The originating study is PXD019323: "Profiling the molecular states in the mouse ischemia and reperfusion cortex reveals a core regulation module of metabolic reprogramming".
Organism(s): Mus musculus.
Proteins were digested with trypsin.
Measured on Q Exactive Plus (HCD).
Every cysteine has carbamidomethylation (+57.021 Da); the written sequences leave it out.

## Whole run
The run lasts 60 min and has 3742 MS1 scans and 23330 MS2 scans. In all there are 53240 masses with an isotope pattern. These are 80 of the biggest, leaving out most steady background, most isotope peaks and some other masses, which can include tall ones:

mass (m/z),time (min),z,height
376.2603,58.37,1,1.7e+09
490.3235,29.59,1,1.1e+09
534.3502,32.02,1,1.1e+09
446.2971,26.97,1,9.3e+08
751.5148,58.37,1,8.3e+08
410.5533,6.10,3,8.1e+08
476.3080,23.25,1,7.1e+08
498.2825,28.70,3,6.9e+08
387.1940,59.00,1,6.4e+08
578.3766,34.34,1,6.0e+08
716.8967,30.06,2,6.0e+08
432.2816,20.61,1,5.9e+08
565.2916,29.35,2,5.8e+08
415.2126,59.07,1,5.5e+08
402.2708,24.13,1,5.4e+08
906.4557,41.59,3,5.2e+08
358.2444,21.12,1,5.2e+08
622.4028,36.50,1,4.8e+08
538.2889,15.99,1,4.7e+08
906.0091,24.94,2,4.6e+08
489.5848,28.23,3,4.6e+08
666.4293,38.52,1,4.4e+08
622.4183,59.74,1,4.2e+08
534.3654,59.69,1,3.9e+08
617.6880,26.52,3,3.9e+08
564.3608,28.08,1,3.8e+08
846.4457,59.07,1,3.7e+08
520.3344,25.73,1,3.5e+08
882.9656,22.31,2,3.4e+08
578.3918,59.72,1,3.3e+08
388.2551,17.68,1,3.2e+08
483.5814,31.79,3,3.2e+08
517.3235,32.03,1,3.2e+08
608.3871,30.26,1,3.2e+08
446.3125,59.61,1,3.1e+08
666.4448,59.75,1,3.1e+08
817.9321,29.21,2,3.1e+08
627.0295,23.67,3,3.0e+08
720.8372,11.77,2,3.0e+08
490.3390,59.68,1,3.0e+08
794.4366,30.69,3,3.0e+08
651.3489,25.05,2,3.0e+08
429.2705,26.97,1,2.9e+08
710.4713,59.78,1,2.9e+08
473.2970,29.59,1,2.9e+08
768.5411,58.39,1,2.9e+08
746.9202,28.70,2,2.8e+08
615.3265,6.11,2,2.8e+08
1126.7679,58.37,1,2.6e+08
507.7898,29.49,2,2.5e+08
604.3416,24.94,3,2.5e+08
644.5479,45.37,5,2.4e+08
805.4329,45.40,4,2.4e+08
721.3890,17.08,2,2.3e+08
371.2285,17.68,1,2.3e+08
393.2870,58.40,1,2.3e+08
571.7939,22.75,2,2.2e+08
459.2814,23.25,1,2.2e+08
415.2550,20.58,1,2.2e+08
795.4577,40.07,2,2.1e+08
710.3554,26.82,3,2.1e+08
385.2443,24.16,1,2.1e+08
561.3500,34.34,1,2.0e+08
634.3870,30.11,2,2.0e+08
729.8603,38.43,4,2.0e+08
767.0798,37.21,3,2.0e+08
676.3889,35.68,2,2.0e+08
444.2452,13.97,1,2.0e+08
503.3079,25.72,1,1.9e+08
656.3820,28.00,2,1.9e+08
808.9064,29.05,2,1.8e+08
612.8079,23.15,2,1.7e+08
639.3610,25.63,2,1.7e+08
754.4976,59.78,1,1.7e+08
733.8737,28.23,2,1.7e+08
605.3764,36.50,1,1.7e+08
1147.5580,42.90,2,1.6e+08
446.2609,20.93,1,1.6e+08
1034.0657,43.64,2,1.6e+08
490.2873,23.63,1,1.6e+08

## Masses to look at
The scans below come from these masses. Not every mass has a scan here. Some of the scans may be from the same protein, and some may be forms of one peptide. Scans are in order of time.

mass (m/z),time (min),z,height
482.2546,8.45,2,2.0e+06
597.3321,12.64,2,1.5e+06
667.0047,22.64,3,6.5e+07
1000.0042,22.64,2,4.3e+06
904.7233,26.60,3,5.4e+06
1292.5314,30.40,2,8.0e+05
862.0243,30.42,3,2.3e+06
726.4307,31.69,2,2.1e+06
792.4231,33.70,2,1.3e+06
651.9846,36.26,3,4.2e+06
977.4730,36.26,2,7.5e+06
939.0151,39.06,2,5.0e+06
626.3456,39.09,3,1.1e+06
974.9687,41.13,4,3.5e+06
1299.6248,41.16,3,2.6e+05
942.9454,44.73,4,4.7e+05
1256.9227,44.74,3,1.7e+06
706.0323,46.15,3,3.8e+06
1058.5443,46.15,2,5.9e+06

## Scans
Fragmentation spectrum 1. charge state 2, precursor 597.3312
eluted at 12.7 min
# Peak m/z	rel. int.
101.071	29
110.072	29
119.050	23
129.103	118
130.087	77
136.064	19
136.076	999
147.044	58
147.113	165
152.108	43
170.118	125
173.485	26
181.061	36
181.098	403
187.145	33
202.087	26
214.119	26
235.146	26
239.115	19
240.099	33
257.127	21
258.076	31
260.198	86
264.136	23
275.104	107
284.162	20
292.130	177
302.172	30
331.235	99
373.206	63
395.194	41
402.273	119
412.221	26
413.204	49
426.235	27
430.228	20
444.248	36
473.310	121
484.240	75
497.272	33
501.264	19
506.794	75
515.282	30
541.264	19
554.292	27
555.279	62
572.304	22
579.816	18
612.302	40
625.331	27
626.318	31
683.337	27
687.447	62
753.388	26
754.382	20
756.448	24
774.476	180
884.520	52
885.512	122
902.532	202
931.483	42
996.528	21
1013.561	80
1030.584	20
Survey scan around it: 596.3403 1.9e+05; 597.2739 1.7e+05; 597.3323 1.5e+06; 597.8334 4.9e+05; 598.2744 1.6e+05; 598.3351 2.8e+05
Interpreted peaks: imm(Y) = 136.08 | y8 = 902.53 | y7 = 774.48 | b2 = 292.13 | y1 = 147.11 | y8-NH3 = 885.51 | y5 = 473.31 | y4 = 402.27 | y1-H2O = 129.10 | b2-NH3 = 275.10 | y3 = 331.24 | y2 = 260.20 | y9-NH3 = 1013.56 | y1-NH3 = 130.09 | y9-H2O++ = 506.79 | int SK(+86.04)A = 373.21 | y6 = 687.45 | y8-H2O = 884.52 | int SK(+86.04)AA = 444.25 | int SK(+86.04) = 302.17 | imm(Q) = 101.07 | int AAA = 214.12 | int QSK(+86.04)-H2O = 412.22 | a2 = 264.14 | int QQ = 257.13 | int QSK(+86.04) = 430.23 | y9 = 1030.58 | int SK(+86.04)-H2O = 284.16
Proposed peptides:
  YQQSK(+86.04)AAALK (prob. 0.90)
Protein: E3 ubiquitin-protein ligase TRIM9 (Trim9, Q8C7M3)

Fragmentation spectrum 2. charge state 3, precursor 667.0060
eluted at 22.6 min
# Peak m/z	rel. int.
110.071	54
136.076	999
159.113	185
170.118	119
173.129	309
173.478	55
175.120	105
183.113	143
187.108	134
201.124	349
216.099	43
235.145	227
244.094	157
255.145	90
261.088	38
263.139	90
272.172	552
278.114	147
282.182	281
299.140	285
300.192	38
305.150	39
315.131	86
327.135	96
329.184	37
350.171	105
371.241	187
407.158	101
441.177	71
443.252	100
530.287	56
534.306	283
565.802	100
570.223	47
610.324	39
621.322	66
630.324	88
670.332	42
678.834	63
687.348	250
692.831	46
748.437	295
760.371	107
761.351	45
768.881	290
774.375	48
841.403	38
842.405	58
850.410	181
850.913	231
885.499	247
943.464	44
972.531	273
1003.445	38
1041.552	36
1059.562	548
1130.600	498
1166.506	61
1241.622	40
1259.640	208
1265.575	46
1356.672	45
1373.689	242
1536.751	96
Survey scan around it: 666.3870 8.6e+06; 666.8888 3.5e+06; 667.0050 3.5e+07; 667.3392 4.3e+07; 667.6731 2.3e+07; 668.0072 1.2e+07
Interpreted peaks: imm(Y) = 136.08 | y2 = 272.17 | y8 = 1059.56 | y9 = 1130.60 | b2 = 201.12 | a2 = 173.13 | y5 = 748.44 | y12++ = 768.88 | int YY-CO = 299.14 | y4 = 534.31 | b3-H2O = 282.18 | y7 = 972.53 | y11++ = 687.35 | y6 = 885.50 | y11 = 1373.69 | y13++ isotope = 850.91 | int VY-CO = 235.15 | y10 = 1259.64 | y3 = 371.24 | int SV-CO = 159.11 | y13++ = 850.41 | int NE = 244.09 | int YN = 278.11 | b2-H2O = 183.11 | int SV = 187.11 | y12-NH3++ = 760.37 | int SVY = 350.17 | y1 = 175.12 | int YNE = 407.16 | y6++ = 443.25 | y9++ = 565.80 | int YY = 327.14 | y12 = 1536.75 | int VY = 263.14 | y2-NH3 = 255.15 | y10++ = 630.32 | int NEA = 315.13 | int YYN = 441.18 | y10-H2O++ = 621.32 | y11-NH3++ = 678.83 | y8++ = 530.29 | imm(H) = 110.07 | int YYNE = 570.22 | y11-NH3 = 1356.67 | y15++ = 943.46 | int NE-CO = 216.10 | y10-H2O = 1241.62 | y13-H2O++ = 841.40 | b3 = 300.19 | y8-H2O = 1041.55
Proposed peptides:
  ISVYYNEASSHK(+86.04)YVPR (prob. 0.90)
Protein: Tubulin beta-3 chain (Tubb3, Q9ERD7)

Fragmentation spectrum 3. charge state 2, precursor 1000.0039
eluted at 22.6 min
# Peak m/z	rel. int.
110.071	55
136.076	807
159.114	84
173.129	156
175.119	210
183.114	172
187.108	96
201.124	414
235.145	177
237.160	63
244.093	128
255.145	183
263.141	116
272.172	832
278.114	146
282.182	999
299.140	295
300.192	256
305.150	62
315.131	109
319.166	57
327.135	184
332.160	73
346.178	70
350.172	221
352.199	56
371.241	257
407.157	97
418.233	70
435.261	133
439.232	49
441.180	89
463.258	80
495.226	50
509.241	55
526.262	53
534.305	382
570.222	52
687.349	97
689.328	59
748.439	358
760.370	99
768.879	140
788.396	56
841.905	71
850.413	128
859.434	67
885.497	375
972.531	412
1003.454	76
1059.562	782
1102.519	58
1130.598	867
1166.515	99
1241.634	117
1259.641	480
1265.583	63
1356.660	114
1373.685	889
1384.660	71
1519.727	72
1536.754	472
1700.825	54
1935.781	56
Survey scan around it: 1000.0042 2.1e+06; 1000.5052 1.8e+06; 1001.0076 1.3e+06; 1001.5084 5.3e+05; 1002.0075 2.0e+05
The same neutral mass as scan 2, in a different charge state and at about the same time. The peaks in common include scan 2's y8, y9, y10, y11, y11++, y12, y12++ and y13++.
Interpreted peaks: b3-H2O = 282.18 | y11 = 1373.69 | y9 = 1130.60 | y2 = 272.17 | imm(Y) = 136.08 | y8 = 1059.56 | y10 = 1259.64 | y12 = 1536.75 | b2 = 201.12 | y7 = 972.53 | y4 = 534.31 | y6 = 885.50 | y5 = 748.44 | int YY-CO = 299.14 | y3 = 371.24 | b3 = 300.19 | int SVY = 350.17 | y1 = 175.12 | int YY = 327.14 | y2-NH3 = 255.15 | int VY-CO = 235.15 | b2-H2O = 183.11 | a2 = 173.13 | int YN = 278.11 | y12++ = 768.88 | a4 = 435.26 | y13++ = 850.41 | int NE = 244.09 | y10-H2O = 1241.63 | int VY = 263.14 | y11-NH3 = 1356.66 | int NEA = 315.13 | y12-NH3++ = 760.37 | int YNE = 407.16 | y11++ = 687.35 | int SV = 187.11 | int YYN = 441.18 | int SV-CO = 159.11 | b4 = 463.26 | int SVY-H2O = 332.16 | y12-NH3 = 1519.73 | int HK(+86.04) = 352.20 | imm(H) = 110.07 | int SSHK(+86.04) = 526.26 | int YYNE = 570.22 | int SHK(+86.04) = 439.23
Proposed peptides:
  ISVYYNEASSHK(+86.04)YVPR (prob. 0.90)
Protein: Tubulin beta-3 chain (Tubb3, Q9ERD7)

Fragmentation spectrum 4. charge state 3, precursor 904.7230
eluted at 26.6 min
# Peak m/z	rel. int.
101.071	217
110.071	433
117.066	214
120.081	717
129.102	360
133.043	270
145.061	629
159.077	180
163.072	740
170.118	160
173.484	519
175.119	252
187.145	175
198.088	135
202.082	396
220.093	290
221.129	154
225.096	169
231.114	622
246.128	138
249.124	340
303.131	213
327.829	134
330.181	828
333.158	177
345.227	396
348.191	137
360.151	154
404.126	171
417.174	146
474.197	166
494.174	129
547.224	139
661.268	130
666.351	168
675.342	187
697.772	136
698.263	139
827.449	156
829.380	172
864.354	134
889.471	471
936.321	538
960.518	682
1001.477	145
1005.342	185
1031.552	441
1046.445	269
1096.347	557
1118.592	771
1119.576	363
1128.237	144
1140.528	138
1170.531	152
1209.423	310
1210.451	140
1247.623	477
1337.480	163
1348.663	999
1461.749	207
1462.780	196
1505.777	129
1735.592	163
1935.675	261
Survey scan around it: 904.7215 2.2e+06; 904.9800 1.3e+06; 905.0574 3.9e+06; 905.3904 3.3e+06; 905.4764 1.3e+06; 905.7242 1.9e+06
Interpreted peaks: y2 = 163.07 | imm(F) = 120.08 | y2-H2O = 145.06 | b8 = 1096.35 | b7 = 936.32 | imm(H) = 110.07 | y3-H2O = 202.08 | b9 = 1209.42 | y3 = 220.09 | imm(C(cam)) = 133.04 | imm(Q) = 101.07 | y4-H2O = 303.13 | int QGF = 333.16 | y10 = 829.38 | int CEN = 404.13 | y7-H2O = 474.20 | b10 = 1337.48 | y5-H2O = 360.15 | y6-H2O = 417.17 | b4 = 547.22 | b11++ = 697.77 | b5 = 661.27
Proposed peptides:
  KECENCDCLQGFQLTHSLGGGTGSG (prob. 0.90)
Protein: Tubulin beta-3 chain (Tubb3, Q9ERD7)

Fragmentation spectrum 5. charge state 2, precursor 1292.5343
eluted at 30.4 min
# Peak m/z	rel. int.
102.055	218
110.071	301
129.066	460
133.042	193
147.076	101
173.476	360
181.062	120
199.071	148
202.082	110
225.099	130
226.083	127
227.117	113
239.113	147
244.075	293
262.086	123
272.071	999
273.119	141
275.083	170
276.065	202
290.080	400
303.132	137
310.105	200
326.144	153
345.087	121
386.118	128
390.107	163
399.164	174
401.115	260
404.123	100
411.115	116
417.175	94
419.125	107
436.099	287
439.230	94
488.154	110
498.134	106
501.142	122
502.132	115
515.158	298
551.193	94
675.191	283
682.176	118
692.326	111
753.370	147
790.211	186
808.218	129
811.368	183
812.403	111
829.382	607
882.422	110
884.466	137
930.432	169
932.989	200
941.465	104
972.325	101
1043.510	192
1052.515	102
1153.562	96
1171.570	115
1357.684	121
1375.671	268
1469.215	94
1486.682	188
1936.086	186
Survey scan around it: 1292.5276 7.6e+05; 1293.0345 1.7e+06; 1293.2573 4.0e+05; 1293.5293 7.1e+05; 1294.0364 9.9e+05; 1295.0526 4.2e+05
Against scan 4, this peptide measures about 128.09 Da lighter. The peaks in common include that scan's y10. Moved by the same mass: that scan's b4 to 419.13 (b3 here), b7 to 808.22 (b6 here).
Interpreted peaks: b2-H2O = 272.07 | y10 = 829.38 | b2 = 290.08 | imm(H) = 110.07 | b4-H2O = 515.16 | int CDC = 436.10 | b5-H2O = 675.19 | y15 = 1375.67 | b3-H2O = 401.12 | a1 = 102.06 | int CD = 276.07 | imm(C(cam)) = 133.04 | y12 = 1043.51 | y16-NH3 = 1486.68 | b6-H2O = 790.21 | y10-H2O = 811.37 | int NC = 275.08 | y11 = 930.43 | int NCD = 390.11 | int THS = 326.14 | int TH = 239.11 | int GGGT = 273.12 | y4-H2O = 303.13 | int HS = 225.10 | b6 = 808.22 | a2 = 262.09 | y13 = 1171.57 | y9 = 692.33 | y3-H2O = 202.08 | b3 = 419.13 | int CEN = 404.12 | y13-H2O = 1153.56 | y6-H2O = 417.18 | int LTHS = 439.23
Proposed peptides:
  ECENCDCLQGFQLTHSLGGGTGSG (prob. 0.90)
Protein: Tubulin beta-3 chain (Tubb3, Q9ERD7)

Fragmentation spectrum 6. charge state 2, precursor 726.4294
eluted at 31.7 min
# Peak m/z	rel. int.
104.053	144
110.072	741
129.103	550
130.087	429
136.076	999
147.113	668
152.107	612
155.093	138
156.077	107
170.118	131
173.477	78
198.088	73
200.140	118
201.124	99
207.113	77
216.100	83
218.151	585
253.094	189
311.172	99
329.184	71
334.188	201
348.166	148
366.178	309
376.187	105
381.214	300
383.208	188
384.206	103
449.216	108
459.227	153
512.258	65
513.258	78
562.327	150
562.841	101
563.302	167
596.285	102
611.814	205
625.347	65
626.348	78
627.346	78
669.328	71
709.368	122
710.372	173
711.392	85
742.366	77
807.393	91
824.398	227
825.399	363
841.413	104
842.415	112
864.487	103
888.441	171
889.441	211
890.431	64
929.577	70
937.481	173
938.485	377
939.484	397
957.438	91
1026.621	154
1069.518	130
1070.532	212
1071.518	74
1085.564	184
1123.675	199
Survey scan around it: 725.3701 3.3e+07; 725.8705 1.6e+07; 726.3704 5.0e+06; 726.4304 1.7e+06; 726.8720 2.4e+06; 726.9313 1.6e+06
Interpreted peaks: y1 = 147.11 | y1-H2O = 129.10 | y1-NH3 = 130.09 | y10 = 1123.68 | y9 = 1026.62 | b3-H2O = 311.17 | b2 = 216.10 | b2-H2O = 198.09 | b3 = 329.18 | y8 = 929.58
Proposed peptides:
  QSLPPGLAVK(+86.04)DLK (prob. 0.35)
  none of these (prob. 0.65)
Protein: Large ribosomal subunit protein eL38 (Rpl38, Q9JJI8), if the peptide is right

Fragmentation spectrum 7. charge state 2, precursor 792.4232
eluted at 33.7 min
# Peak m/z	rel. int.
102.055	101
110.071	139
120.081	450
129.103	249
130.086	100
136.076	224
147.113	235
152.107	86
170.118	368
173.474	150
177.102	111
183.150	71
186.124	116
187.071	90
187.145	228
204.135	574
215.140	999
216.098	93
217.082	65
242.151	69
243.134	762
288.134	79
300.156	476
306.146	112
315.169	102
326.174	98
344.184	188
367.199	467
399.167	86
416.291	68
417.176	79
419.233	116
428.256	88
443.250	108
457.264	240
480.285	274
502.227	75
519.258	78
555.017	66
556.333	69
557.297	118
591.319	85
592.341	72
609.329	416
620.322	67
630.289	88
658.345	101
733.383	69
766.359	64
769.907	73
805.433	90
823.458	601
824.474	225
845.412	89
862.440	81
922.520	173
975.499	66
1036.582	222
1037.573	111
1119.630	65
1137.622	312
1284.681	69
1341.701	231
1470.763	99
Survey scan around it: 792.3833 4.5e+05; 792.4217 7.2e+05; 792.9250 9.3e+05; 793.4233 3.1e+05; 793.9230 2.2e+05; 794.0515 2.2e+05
Interpreted peaks: a2 = 215.14 | b2 = 243.13 | y6 = 823.46 | y2 = 204.14 | b3 = 300.16 | y3 = 367.20 | imm(F) = 120.08 | y5 = 609.33 | y9 = 1137.62 | y4 = 480.29 | y1-H2O = 129.10 | int K(+86.04)EL = 457.26 | y1 = 147.11 | y11 = 1341.70 | imm(Y) = 136.08 | y8 = 1036.58 | int K(+86.04)E = 344.18 | y7 = 922.52 | int NVK(+86.04)E = 557.30 | y2-H2O = 186.12 | int GFT = 306.15 | int VK(+86.04)E = 443.25 | int TNV = 315.17 | imm(E) = 102.06 | y1-NH3 = 130.09 | y12 = 1470.76 | int K(+86.04)E-H2O = 326.17 | int TN = 216.10 | y6-H2O = 805.43 | int EG = 187.07 | y5-H2O = 591.32 | int GFT-H2O = 288.13 | int VK(+86.04)EL = 556.33 | y10 = 1284.68 | b8 = 975.50
Proposed peptides:
  IEGFTNVK(+86.04)ELYGK (prob. 0.90)
Protein: PDZ domain-containing protein GIPC1 (Gipc1, Q9Z0G0)

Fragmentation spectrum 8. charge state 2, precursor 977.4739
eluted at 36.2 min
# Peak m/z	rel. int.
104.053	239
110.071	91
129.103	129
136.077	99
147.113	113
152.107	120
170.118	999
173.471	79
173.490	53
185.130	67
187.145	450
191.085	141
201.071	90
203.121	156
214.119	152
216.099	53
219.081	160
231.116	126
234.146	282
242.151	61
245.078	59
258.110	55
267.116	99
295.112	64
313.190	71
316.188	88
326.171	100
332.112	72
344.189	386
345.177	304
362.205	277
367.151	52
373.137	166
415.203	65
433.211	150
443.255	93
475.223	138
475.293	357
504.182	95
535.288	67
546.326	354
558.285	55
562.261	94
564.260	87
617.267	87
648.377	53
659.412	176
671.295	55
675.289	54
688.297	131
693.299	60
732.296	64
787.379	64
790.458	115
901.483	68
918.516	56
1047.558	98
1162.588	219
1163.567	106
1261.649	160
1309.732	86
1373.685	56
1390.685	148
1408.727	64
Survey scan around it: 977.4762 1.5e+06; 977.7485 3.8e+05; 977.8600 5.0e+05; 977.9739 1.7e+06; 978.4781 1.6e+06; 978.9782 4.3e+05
Interpreted peaks: y3-H2O = 344.19 | y4 = 475.29 | y5 = 546.33 | y3-NH3 = 345.18 | y2 = 234.15 | y3 = 362.21 | imm(M) = 104.05 | y10 = 1162.59 | y6 = 659.41 | int DEQ = 373.14 | b2 = 219.08 | y11 = 1261.65 | int SMK(+86.04) = 433.21 | y12 = 1390.69 | a2 = 191.09 | int MK(+86.04)E = 475.22 | y1-H2O = 129.10 | y7 = 790.46 | y1 = 147.11 | y9 = 1047.56 | int DEQM = 504.18 | int SMK(+86.04)E = 562.26 | int K(+86.04)EV = 443.26 | b2-H2O = 201.07 | b4 = 564.26 | b3-H2O = 332.11 | int AIQ = 313.19 | y8-NH3 = 901.48 | int LA = 185.13 | int SMK(+86.04)-H2O = 415.20 | int IQ = 242.15 | b5 = 693.30 | int DE = 245.08 | y12-NH3 = 1373.69 | y8 = 918.52 | int EQ = 258.11 | b5-H2O = 675.29 | int QS = 216.10
Proposed peptides:
  MSMK(+86.04)EVDEQMLAIQSK (prob. 0.90)
Protein: Tubulin beta-3 chain (Tubb3, Q9ERD7)

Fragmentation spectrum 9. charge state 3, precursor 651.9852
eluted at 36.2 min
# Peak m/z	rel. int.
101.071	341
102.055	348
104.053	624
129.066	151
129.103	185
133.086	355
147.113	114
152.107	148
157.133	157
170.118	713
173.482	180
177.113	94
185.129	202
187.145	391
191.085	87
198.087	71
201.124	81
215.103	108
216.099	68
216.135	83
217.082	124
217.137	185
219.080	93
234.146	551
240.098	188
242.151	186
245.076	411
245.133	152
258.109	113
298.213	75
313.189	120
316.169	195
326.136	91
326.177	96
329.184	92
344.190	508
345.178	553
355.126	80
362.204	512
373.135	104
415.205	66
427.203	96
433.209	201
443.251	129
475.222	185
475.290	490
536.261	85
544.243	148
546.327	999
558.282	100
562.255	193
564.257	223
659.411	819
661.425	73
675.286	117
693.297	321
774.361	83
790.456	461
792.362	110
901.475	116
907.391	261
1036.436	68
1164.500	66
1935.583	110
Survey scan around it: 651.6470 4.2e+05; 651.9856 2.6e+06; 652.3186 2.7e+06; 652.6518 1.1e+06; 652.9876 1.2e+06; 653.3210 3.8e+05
Same neutral mass as scan 8, in a different charge state and at about the same time. Shared peaks include that scan's b5, y1, y2, y3, y4, y5, y6 and y7.
Interpreted peaks: y5 = 546.33 | y6 = 659.41 | imm(M) = 104.05 | y3-NH3 = 345.18 | y2 = 234.15 | y3 = 362.20 | y3-H2O = 344.19 | y4 = 475.29 | y7 = 790.46 | int DE = 245.08 | imm(E) = 102.06 | imm(Q) = 101.07 | b5 = 693.30 | b7 = 907.39 | b4 = 564.26 | int LA = 185.13 | int MLA = 316.17 | int SMK(+86.04)E = 562.26 | int EQ-H2O = 240.10 | int IQ = 242.15 | y1-H2O = 129.10 | int ML-CO = 217.14 | int MK(+86.04)E = 475.22 | int LA-CO = 157.13 | int ML = 245.13 | int K(+86.04)EV = 443.25 | int DE-CO = 217.08 | int AIQ = 313.19 | b5-H2O = 675.29 | y8-NH3 = 901.48 | y1 = 147.11 | int EQ = 258.11 | b6 = 792.36 | int VD = 215.10 | int DEQ = 373.14 | int K(+86.04)EVD = 558.28 | b2 = 219.08 | int IQS = 329.18 | a2 = 191.09 | a4 = 536.26 | y2-H2O = 216.14 | b6-H2O = 774.36 | int DEQ-H2O = 355.13 | int LAI = 298.21 | int QS-H2O = 198.09 | int QS = 216.10 | b8 = 1036.44 | b9 = 1164.50
Proposed peptides:
  MSMK(+86.04)EVDEQMLAIQSK (prob. 0.80)
  none of these (prob. 0.20)
Protein: Tubulin beta-3 chain (Tubb3, Q9ERD7), if the peptide is right

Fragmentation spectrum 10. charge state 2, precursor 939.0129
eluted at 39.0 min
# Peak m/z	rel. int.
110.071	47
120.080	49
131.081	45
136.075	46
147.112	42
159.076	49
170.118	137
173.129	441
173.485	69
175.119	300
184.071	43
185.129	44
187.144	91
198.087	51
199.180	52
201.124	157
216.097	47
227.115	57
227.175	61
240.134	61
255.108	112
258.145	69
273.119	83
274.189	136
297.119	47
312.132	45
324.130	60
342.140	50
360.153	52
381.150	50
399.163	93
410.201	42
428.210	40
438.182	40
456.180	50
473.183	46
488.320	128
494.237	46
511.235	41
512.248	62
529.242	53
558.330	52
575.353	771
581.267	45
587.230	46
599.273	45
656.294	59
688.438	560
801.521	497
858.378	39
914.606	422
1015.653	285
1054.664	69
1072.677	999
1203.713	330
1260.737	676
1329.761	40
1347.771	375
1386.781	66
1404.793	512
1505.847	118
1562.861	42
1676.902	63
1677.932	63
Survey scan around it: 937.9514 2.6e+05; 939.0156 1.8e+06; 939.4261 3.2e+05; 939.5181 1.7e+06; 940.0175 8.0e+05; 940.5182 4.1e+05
Interpreted peaks: y9 = 1072.68 | y4 = 575.35 | y11 = 1260.74 | y5 = 688.44 | y13 = 1404.79 | y6 = 801.52 | a2 = 173.13 | y7 = 914.61 | y12 = 1347.77 | y10 = 1203.71 | y1 = 175.12 | y8 = 1015.65 | b2 = 201.12 | y2 = 274.19 | y3 = 488.32 | y14 = 1505.85 | int GGGT = 273.12 | y9-H2O = 1054.66 | b3 = 258.15 | y13-H2O = 1386.78 | y17 = 1676.90 | b7-H2O = 512.25 | int LL = 227.18 | b3-H2O = 240.13 | int LL-CO = 199.18 | y4-NH3 = 558.33 | int GGT-H2O = 198.09 | int GT = 159.08 | int GGT = 216.10 | int GT-CO = 131.08 | y15 = 1562.86 | y12-H2O = 1329.76
Proposed peptides:
  SLGGGTGSGMGTLLISK(+86.04)VR (prob. 0.90)
Protein: Tubulin beta-3 chain (Tubb3, Q9ERD7)

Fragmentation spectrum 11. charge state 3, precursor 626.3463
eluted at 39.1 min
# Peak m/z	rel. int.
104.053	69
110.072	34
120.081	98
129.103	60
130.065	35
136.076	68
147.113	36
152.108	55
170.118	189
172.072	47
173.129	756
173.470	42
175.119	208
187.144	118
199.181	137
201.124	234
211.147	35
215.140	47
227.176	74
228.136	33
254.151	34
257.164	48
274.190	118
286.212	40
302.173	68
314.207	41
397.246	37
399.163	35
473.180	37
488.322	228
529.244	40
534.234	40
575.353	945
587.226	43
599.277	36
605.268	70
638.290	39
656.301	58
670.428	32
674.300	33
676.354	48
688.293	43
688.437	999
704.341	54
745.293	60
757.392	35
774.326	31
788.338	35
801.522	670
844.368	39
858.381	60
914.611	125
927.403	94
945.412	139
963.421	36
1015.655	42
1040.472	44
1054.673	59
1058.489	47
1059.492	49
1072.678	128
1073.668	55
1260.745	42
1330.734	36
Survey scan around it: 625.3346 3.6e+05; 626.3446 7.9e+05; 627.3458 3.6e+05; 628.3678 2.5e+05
The same neutral mass as scan 10, at another charge and at about the same time. The peaks in common include scan 10's y3, y4, y5, y6, y7, y8, y9 and y11.
Interpreted peaks: y5 = 688.44 | y4 = 575.35 | a2 = 173.13 | y6 = 801.52 | b2 = 201.12 | y3 = 488.32 | y1 = 175.12 | b12-H2O = 945.41 | int LL-CO = 199.18 | y9 = 1072.68 | y7 = 914.61 | y2 = 274.19 | int TL-CO = 187.14 | int LL = 227.18 | imm(M) = 104.05 | int SK(+86.04) = 302.17 | y9-H2O = 1054.67 | b9-H2O = 656.30 | b13-H2O isotope = 1059.49 | y2-NH3 = 257.16 | int TL = 215.14 | b13-H2O = 1058.49 | int GGG = 172.07 | y11 = 1260.75 | y8 = 1015.66 | int K(+86.04)V = 314.21 | int K(+86.04)V-CO = 286.21 | b11-H2O = 844.37 | b8-H2O = 599.28 | y12-NH3 = 1330.73 | b12 = 963.42 | int LGG = 228.14 | y5-H2O = 670.43
Proposed peptides:
  SLGGGTGSGMGTLLISK(+86.04)VR (prob. 0.90)
Protein: Tubulin beta-3 chain (Tubb3, Q9ERD7)

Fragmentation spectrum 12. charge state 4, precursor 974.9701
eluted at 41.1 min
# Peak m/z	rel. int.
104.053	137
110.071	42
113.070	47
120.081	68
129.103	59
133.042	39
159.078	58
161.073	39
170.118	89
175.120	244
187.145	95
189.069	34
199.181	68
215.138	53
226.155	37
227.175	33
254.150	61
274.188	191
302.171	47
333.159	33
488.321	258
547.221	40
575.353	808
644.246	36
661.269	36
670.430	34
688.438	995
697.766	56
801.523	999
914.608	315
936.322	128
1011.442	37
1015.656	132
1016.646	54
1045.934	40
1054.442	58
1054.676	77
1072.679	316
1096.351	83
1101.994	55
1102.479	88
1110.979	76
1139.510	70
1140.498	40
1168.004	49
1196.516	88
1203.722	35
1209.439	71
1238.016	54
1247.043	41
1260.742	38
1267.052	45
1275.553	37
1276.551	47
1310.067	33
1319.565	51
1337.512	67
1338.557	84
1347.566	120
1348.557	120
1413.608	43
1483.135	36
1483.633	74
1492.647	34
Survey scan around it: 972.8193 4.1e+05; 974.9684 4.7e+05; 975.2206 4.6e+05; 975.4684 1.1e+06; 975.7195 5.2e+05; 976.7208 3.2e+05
Against scan 11, this peptide measures about 2019.83 Da heavier. Recurring here: scan 11's y3, y4, y5, y6, y7, y8, y9 and y11.
Interpreted peaks: y6 = 801.52 | y5 = 688.44 | y4 = 575.35 | y9 = 1072.68 | y7 = 914.61 | y3 = 488.32 | y1 = 175.12 | y2 = 274.19 | imm(M) = 104.05 | y8 = 1015.66 | b7 = 936.32 | b25++ = 1347.57 | int LT-CO = 187.15 | b21++ = 1196.52 | b18-NH3++ = 1102.48 | b8 = 1096.35 | y9-H2O = 1054.68 | b18++ = 1110.98 | b28-H2O++ isotope = 1483.63 | b9 = 1209.44 | int LL-CO = 199.18 | imm(F) = 120.08 | int GT = 159.08 | b17++ = 1054.44 | b11++ = 697.77 | int LT = 215.14 | b20++ = 1168.00 | int SK(+86.04) = 302.17 | imm(H) = 110.07 | b22++ = 1247.04 | b17-NH3++ = 1045.93 | b4 = 547.22 | imm(C(cam)) = 133.04 | int GM-CO = 161.07 | y11 = 1260.74 | b23++ = 1275.55 | b5 = 661.27 | b28-H2O++ = 1483.14 | y10 = 1203.72 | y5-H2O = 670.43 | int GM = 189.07 | int LL = 227.18 | int QGF = 333.16 | b24-H2O++ = 1310.07
Proposed peptides:
  KECENCDCLQGFQLTHSLGGGTGSGMGTLLISK(+86.04)VR (prob. 0.90)
Protein: Tubulin beta-3 chain (Tubb3, Q9ERD7)

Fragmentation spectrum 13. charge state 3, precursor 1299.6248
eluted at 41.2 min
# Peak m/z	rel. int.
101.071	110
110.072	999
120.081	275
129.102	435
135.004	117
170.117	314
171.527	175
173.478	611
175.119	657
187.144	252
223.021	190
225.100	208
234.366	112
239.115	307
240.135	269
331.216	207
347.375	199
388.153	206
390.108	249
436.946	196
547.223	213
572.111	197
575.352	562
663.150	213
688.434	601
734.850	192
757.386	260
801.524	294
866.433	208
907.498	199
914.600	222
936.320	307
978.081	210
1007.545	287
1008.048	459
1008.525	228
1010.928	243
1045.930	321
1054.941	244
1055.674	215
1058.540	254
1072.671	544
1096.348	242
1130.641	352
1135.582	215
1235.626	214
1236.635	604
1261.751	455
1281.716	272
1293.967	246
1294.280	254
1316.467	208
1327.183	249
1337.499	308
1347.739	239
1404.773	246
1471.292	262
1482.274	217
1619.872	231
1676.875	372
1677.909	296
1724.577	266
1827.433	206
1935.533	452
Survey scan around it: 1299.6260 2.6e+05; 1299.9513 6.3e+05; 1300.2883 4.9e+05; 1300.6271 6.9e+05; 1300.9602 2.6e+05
Interpreted peaks: imm(H) = 110.07 | y1 = 175.12 | y5 = 688.43 | y4 = 575.35 | y9 = 1072.67 | y20++ isotope = 1008.05 | y17 = 1676.88 | b17-NH3++ = 1045.93 | b10 = 1337.50 | b7 = 936.32 | y6 = 801.52 | y20++ = 1007.55 | imm(F) = 120.08 | b2-H2O = 240.14 | int NCD = 390.11 | parent-NH3+++ = 1293.97 | y13 = 1404.77 | b16++ = 1010.93 | b8 = 1096.35 | y16 = 1619.87 | y7 = 914.60 | b4 = 547.22 | imm(Q) = 101.07
Proposed peptides:
  KECENCDCLQGFQLTHSLGGGTGSGMGTLLISK(+86.04)VR (prob. 0.40)
  none of these (prob. 0.60)
Protein: Tubulin beta-3 chain (Tubb3, Q9ERD7), if the peptide is right

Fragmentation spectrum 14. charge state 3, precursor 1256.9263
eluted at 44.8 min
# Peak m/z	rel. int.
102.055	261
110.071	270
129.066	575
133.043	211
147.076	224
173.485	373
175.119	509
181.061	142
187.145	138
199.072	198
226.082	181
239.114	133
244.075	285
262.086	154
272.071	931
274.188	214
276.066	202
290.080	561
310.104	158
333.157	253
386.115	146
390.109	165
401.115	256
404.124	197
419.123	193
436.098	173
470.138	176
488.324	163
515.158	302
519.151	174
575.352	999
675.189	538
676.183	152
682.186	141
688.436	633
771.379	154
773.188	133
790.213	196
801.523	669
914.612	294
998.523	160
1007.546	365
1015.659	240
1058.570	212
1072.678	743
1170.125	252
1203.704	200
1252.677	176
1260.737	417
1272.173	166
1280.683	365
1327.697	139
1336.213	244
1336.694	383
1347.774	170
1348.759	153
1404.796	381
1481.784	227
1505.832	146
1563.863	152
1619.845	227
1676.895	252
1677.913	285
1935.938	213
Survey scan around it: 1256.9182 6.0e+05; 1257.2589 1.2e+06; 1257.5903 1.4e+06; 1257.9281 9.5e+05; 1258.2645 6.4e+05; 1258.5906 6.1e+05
Against scan 12, this peptide measures about 128.09 Da lighter. The peaks in common include that scan's y4, y5, y6, y7, y8, y9, y10 and y11. Moved by the same mass: that scan's b4 to 419.12 (b3 here).
Interpreted peaks: y4 = 575.35 | b2-H2O = 272.07 | y9 = 1072.68 | y6 = 801.52 | y5 = 688.44 | b2 = 290.08 | b5-H2O = 675.19 | y1 = 175.12 | y11 = 1260.74 | y13 = 1404.80 | y25++ = 1280.68 | y20++ = 1007.55 | b4-H2O = 515.16 | y7 = 914.61 | y17 isotope = 1677.91 | imm(H) = 110.07 | a1 = 102.06 | b3-H2O = 401.12 | int QGF = 333.16 | y17 = 1676.90 | y23-NH3++ = 1170.13 | y26-NH3++ = 1336.21 | y8 = 1015.66 | y2 = 274.19 | imm(C(cam)) = 133.04 | int CD = 276.07 | y10 = 1203.70 | int CEN = 404.12 | b6-H2O = 790.21 | b3 = 419.12 | int ENCD = 519.15 | int CDC = 436.10 | y12 = 1347.77 | y25-NH3++ = 1272.17 | int NCD = 390.11 | y3 = 488.32 | y20-H2O++ = 998.52 | a2 = 262.09 | b5-NH3 = 676.18 | y14 = 1505.83 | int CEN-H2O = 386.12 | int TH = 239.11
Proposed peptides:
  ECENCDCLQGFQLTHSLGGGTGSGMGTLLISK(+86.04)VR (prob. 0.90)
Protein: Tubulin beta-3 chain (Tubb3, Q9ERD7)

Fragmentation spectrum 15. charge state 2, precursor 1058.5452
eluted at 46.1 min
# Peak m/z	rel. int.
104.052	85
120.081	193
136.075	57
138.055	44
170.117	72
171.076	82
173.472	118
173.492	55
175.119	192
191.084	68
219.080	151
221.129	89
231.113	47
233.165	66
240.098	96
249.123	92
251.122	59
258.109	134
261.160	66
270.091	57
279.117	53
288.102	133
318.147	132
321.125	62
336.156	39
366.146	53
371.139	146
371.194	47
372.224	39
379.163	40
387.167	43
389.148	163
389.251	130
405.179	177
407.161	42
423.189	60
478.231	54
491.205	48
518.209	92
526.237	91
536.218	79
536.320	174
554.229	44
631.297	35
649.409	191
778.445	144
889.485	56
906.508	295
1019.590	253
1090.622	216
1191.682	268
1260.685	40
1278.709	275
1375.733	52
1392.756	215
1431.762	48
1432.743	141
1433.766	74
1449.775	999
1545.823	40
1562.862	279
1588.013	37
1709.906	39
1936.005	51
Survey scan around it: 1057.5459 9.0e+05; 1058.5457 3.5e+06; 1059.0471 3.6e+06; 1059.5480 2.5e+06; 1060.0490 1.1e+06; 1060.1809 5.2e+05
Interpreted peaks: y12 = 1449.78 | y6 = 906.51 | y13 = 1562.86 | y10 = 1278.71 | y9 = 1191.68 | y7 = 1019.59 | y8 = 1090.62 | y11 = 1392.76 | imm(F) = 120.08 | y1 = 175.12 | y4 = 649.41 | y3 = 536.32 | b4-H2O = 389.15 | b2 = 219.08 | y5 = 778.45 | y12-NH3 = 1432.74 | int QE = 258.11 | b3-H2O = 288.10 | int STF-H2O = 318.15 | y2 = 389.25 | int QE-H2O = 240.10 | int TF = 249.12 | a5 = 526.24 | int TF-CO = 221.13 | imm(M) = 104.05 | b5-H2O = 536.22 | a2 = 191.08 | int FI-CO = 233.17 | int FI = 261.16 | int SSTF = 423.19 | y6-NH3 = 889.49 | y11-NH3 = 1375.73 | y12-H2O = 1431.76 | int IQE = 371.19 | int TF-H2O = 231.11 | b5 = 554.23 | b4 = 407.16 | y13-NH3 = 1545.82 | y10-H2O = 1260.69 | a4 = 379.16 | y2-NH3 = 372.22 | int STF = 336.16
Proposed peptides:
  MSSTFIGNSTAIQELFK(+86.04)R (prob. 0.90)
Protein: Tubulin beta-3 chain (Tubb3, Q9ERD7)

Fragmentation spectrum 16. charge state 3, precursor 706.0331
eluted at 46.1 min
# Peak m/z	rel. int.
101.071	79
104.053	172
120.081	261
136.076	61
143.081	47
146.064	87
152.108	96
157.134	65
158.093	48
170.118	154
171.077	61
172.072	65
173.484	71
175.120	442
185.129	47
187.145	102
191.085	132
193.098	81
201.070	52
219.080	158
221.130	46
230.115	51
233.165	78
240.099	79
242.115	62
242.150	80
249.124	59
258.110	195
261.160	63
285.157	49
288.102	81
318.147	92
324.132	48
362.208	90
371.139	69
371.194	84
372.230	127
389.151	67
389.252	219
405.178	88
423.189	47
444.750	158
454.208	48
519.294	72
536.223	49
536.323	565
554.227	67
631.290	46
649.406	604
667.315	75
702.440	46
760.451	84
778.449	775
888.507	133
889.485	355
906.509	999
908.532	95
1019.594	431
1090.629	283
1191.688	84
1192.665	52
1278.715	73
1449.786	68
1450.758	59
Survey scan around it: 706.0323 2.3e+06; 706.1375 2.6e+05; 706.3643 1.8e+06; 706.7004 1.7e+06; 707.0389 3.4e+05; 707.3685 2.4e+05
The same neutral mass as scan 15, at another charge and at about the same time. The peaks in common include scan 15's y4, y5, y6, y7, y8, y9, y10 and y12.
Interpreted peaks: y6 = 906.51 | y5 = 778.45 | y4 = 649.41 | y3 = 536.32 | y1 = 175.12 | y7 = 1019.59 | y6-NH3 = 889.49 | y8 = 1090.63 | imm(F) = 120.08 | y2 = 389.25 | int QE = 258.11 | imm(M) = 104.05 | b2 = 219.08 | y6-H2O++ = 444.75 | a2 = 191.09 | int FK(+86.04) = 362.21 | int IQE = 371.19 | y9 = 1191.69 | b3-H2O = 288.10 | int IQ = 242.15 | int QE-H2O = 240.10 | imm(Q) = 101.07 | int FI-CO = 233.17 | b6 = 667.32 | y10 = 1278.72 | y3-NH3 = 519.29 | y12 = 1449.79 | b4-H2O = 389.15 | b5 = 554.23 | int AI-CO = 157.13 | int GN = 172.07 | int FI = 261.16 | int TF = 249.12 | b2-H2O = 201.07 | int QE-CO = 230.12 | int IGN = 285.16 | b5-H2O = 536.22 | y1-NH3 = 158.09 | int AI = 185.13 | int SSTF = 423.19 | int TF-CO = 221.13
Proposed peptides:
  MSSTFIGNSTAIQELFK(+86.04)R (prob. 0.90)
Protein: Tubulin beta-3 chain (Tubb3, Q9ERD7)

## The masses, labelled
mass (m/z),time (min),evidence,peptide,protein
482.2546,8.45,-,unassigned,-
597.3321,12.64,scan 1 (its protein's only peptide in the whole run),YQQSK(+86.04)AAALK,Trim9 (rests on one peptide)
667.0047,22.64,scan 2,ISVYYNEASSHK(+86.04)YVPR,Tubb3
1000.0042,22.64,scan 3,ISVYYNEASSHK(+86.04)YVPR,Tubb3
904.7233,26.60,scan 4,KECENCDCLQGFQLTHSLGGGTGSG,Tubb3
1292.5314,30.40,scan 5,ECENCDCLQGFQLTHSLGGGTGSG,Tubb3
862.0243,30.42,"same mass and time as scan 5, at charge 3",ECENCDCLQGFQLTHSLGGGTGSG,Tubb3
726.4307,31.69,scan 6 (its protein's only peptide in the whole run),QSLPPGLAVK(+86.04)DLK (only a guess),"Rpl38, if the peptide is right (rests on one peptide)"
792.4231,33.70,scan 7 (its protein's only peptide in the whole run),IEGFTNVK(+86.04)ELYGK,Gipc1 (rests on one peptide)
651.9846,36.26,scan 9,MSMK(+86.04)EVDEQMLAIQSK (uncertain),"Tubb3, if the peptide is right"
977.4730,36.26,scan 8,MSMK(+86.04)EVDEQMLAIQSK,Tubb3
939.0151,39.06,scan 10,SLGGGTGSGMGTLLISK(+86.04)VR,Tubb3
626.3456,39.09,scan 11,SLGGGTGSGMGTLLISK(+86.04)VR,Tubb3
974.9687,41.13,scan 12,KECENCDCLQGFQLTHSLGGGTGSGMGTLLISK(+86.04)VR,Tubb3
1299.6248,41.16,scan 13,KECENCDCLQGFQLTHSLGGGTGSGMGTLLISK(+86.04)VR (only a guess),"Tubb3, if the peptide is right"
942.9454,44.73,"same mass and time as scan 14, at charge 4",ECENCDCLQGFQLTHSLGGGTGSGMGTLLISK(+86.04)VR,Tubb3
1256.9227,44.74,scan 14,ECENCDCLQGFQLTHSLGGGTGSGMGTLLISK(+86.04)VR,Tubb3
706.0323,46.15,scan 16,MSSTFIGNSTAIQELFK(+86.04)R,Tubb3
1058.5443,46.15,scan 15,MSSTFIGNSTAIQELFK(+86.04)R,Tubb3

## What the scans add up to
- Scans 2, 3, 4, 5, 8, 10, 11, 12, 14, 15 and 16: 8 peptides of Tubulin beta-3 chain (Tubb3, Q9ERD7). These scans cover residues 47-62, 122-156, 321-336 and 363-380 of its 450 residues. Scans 9 and 13 may belong here too.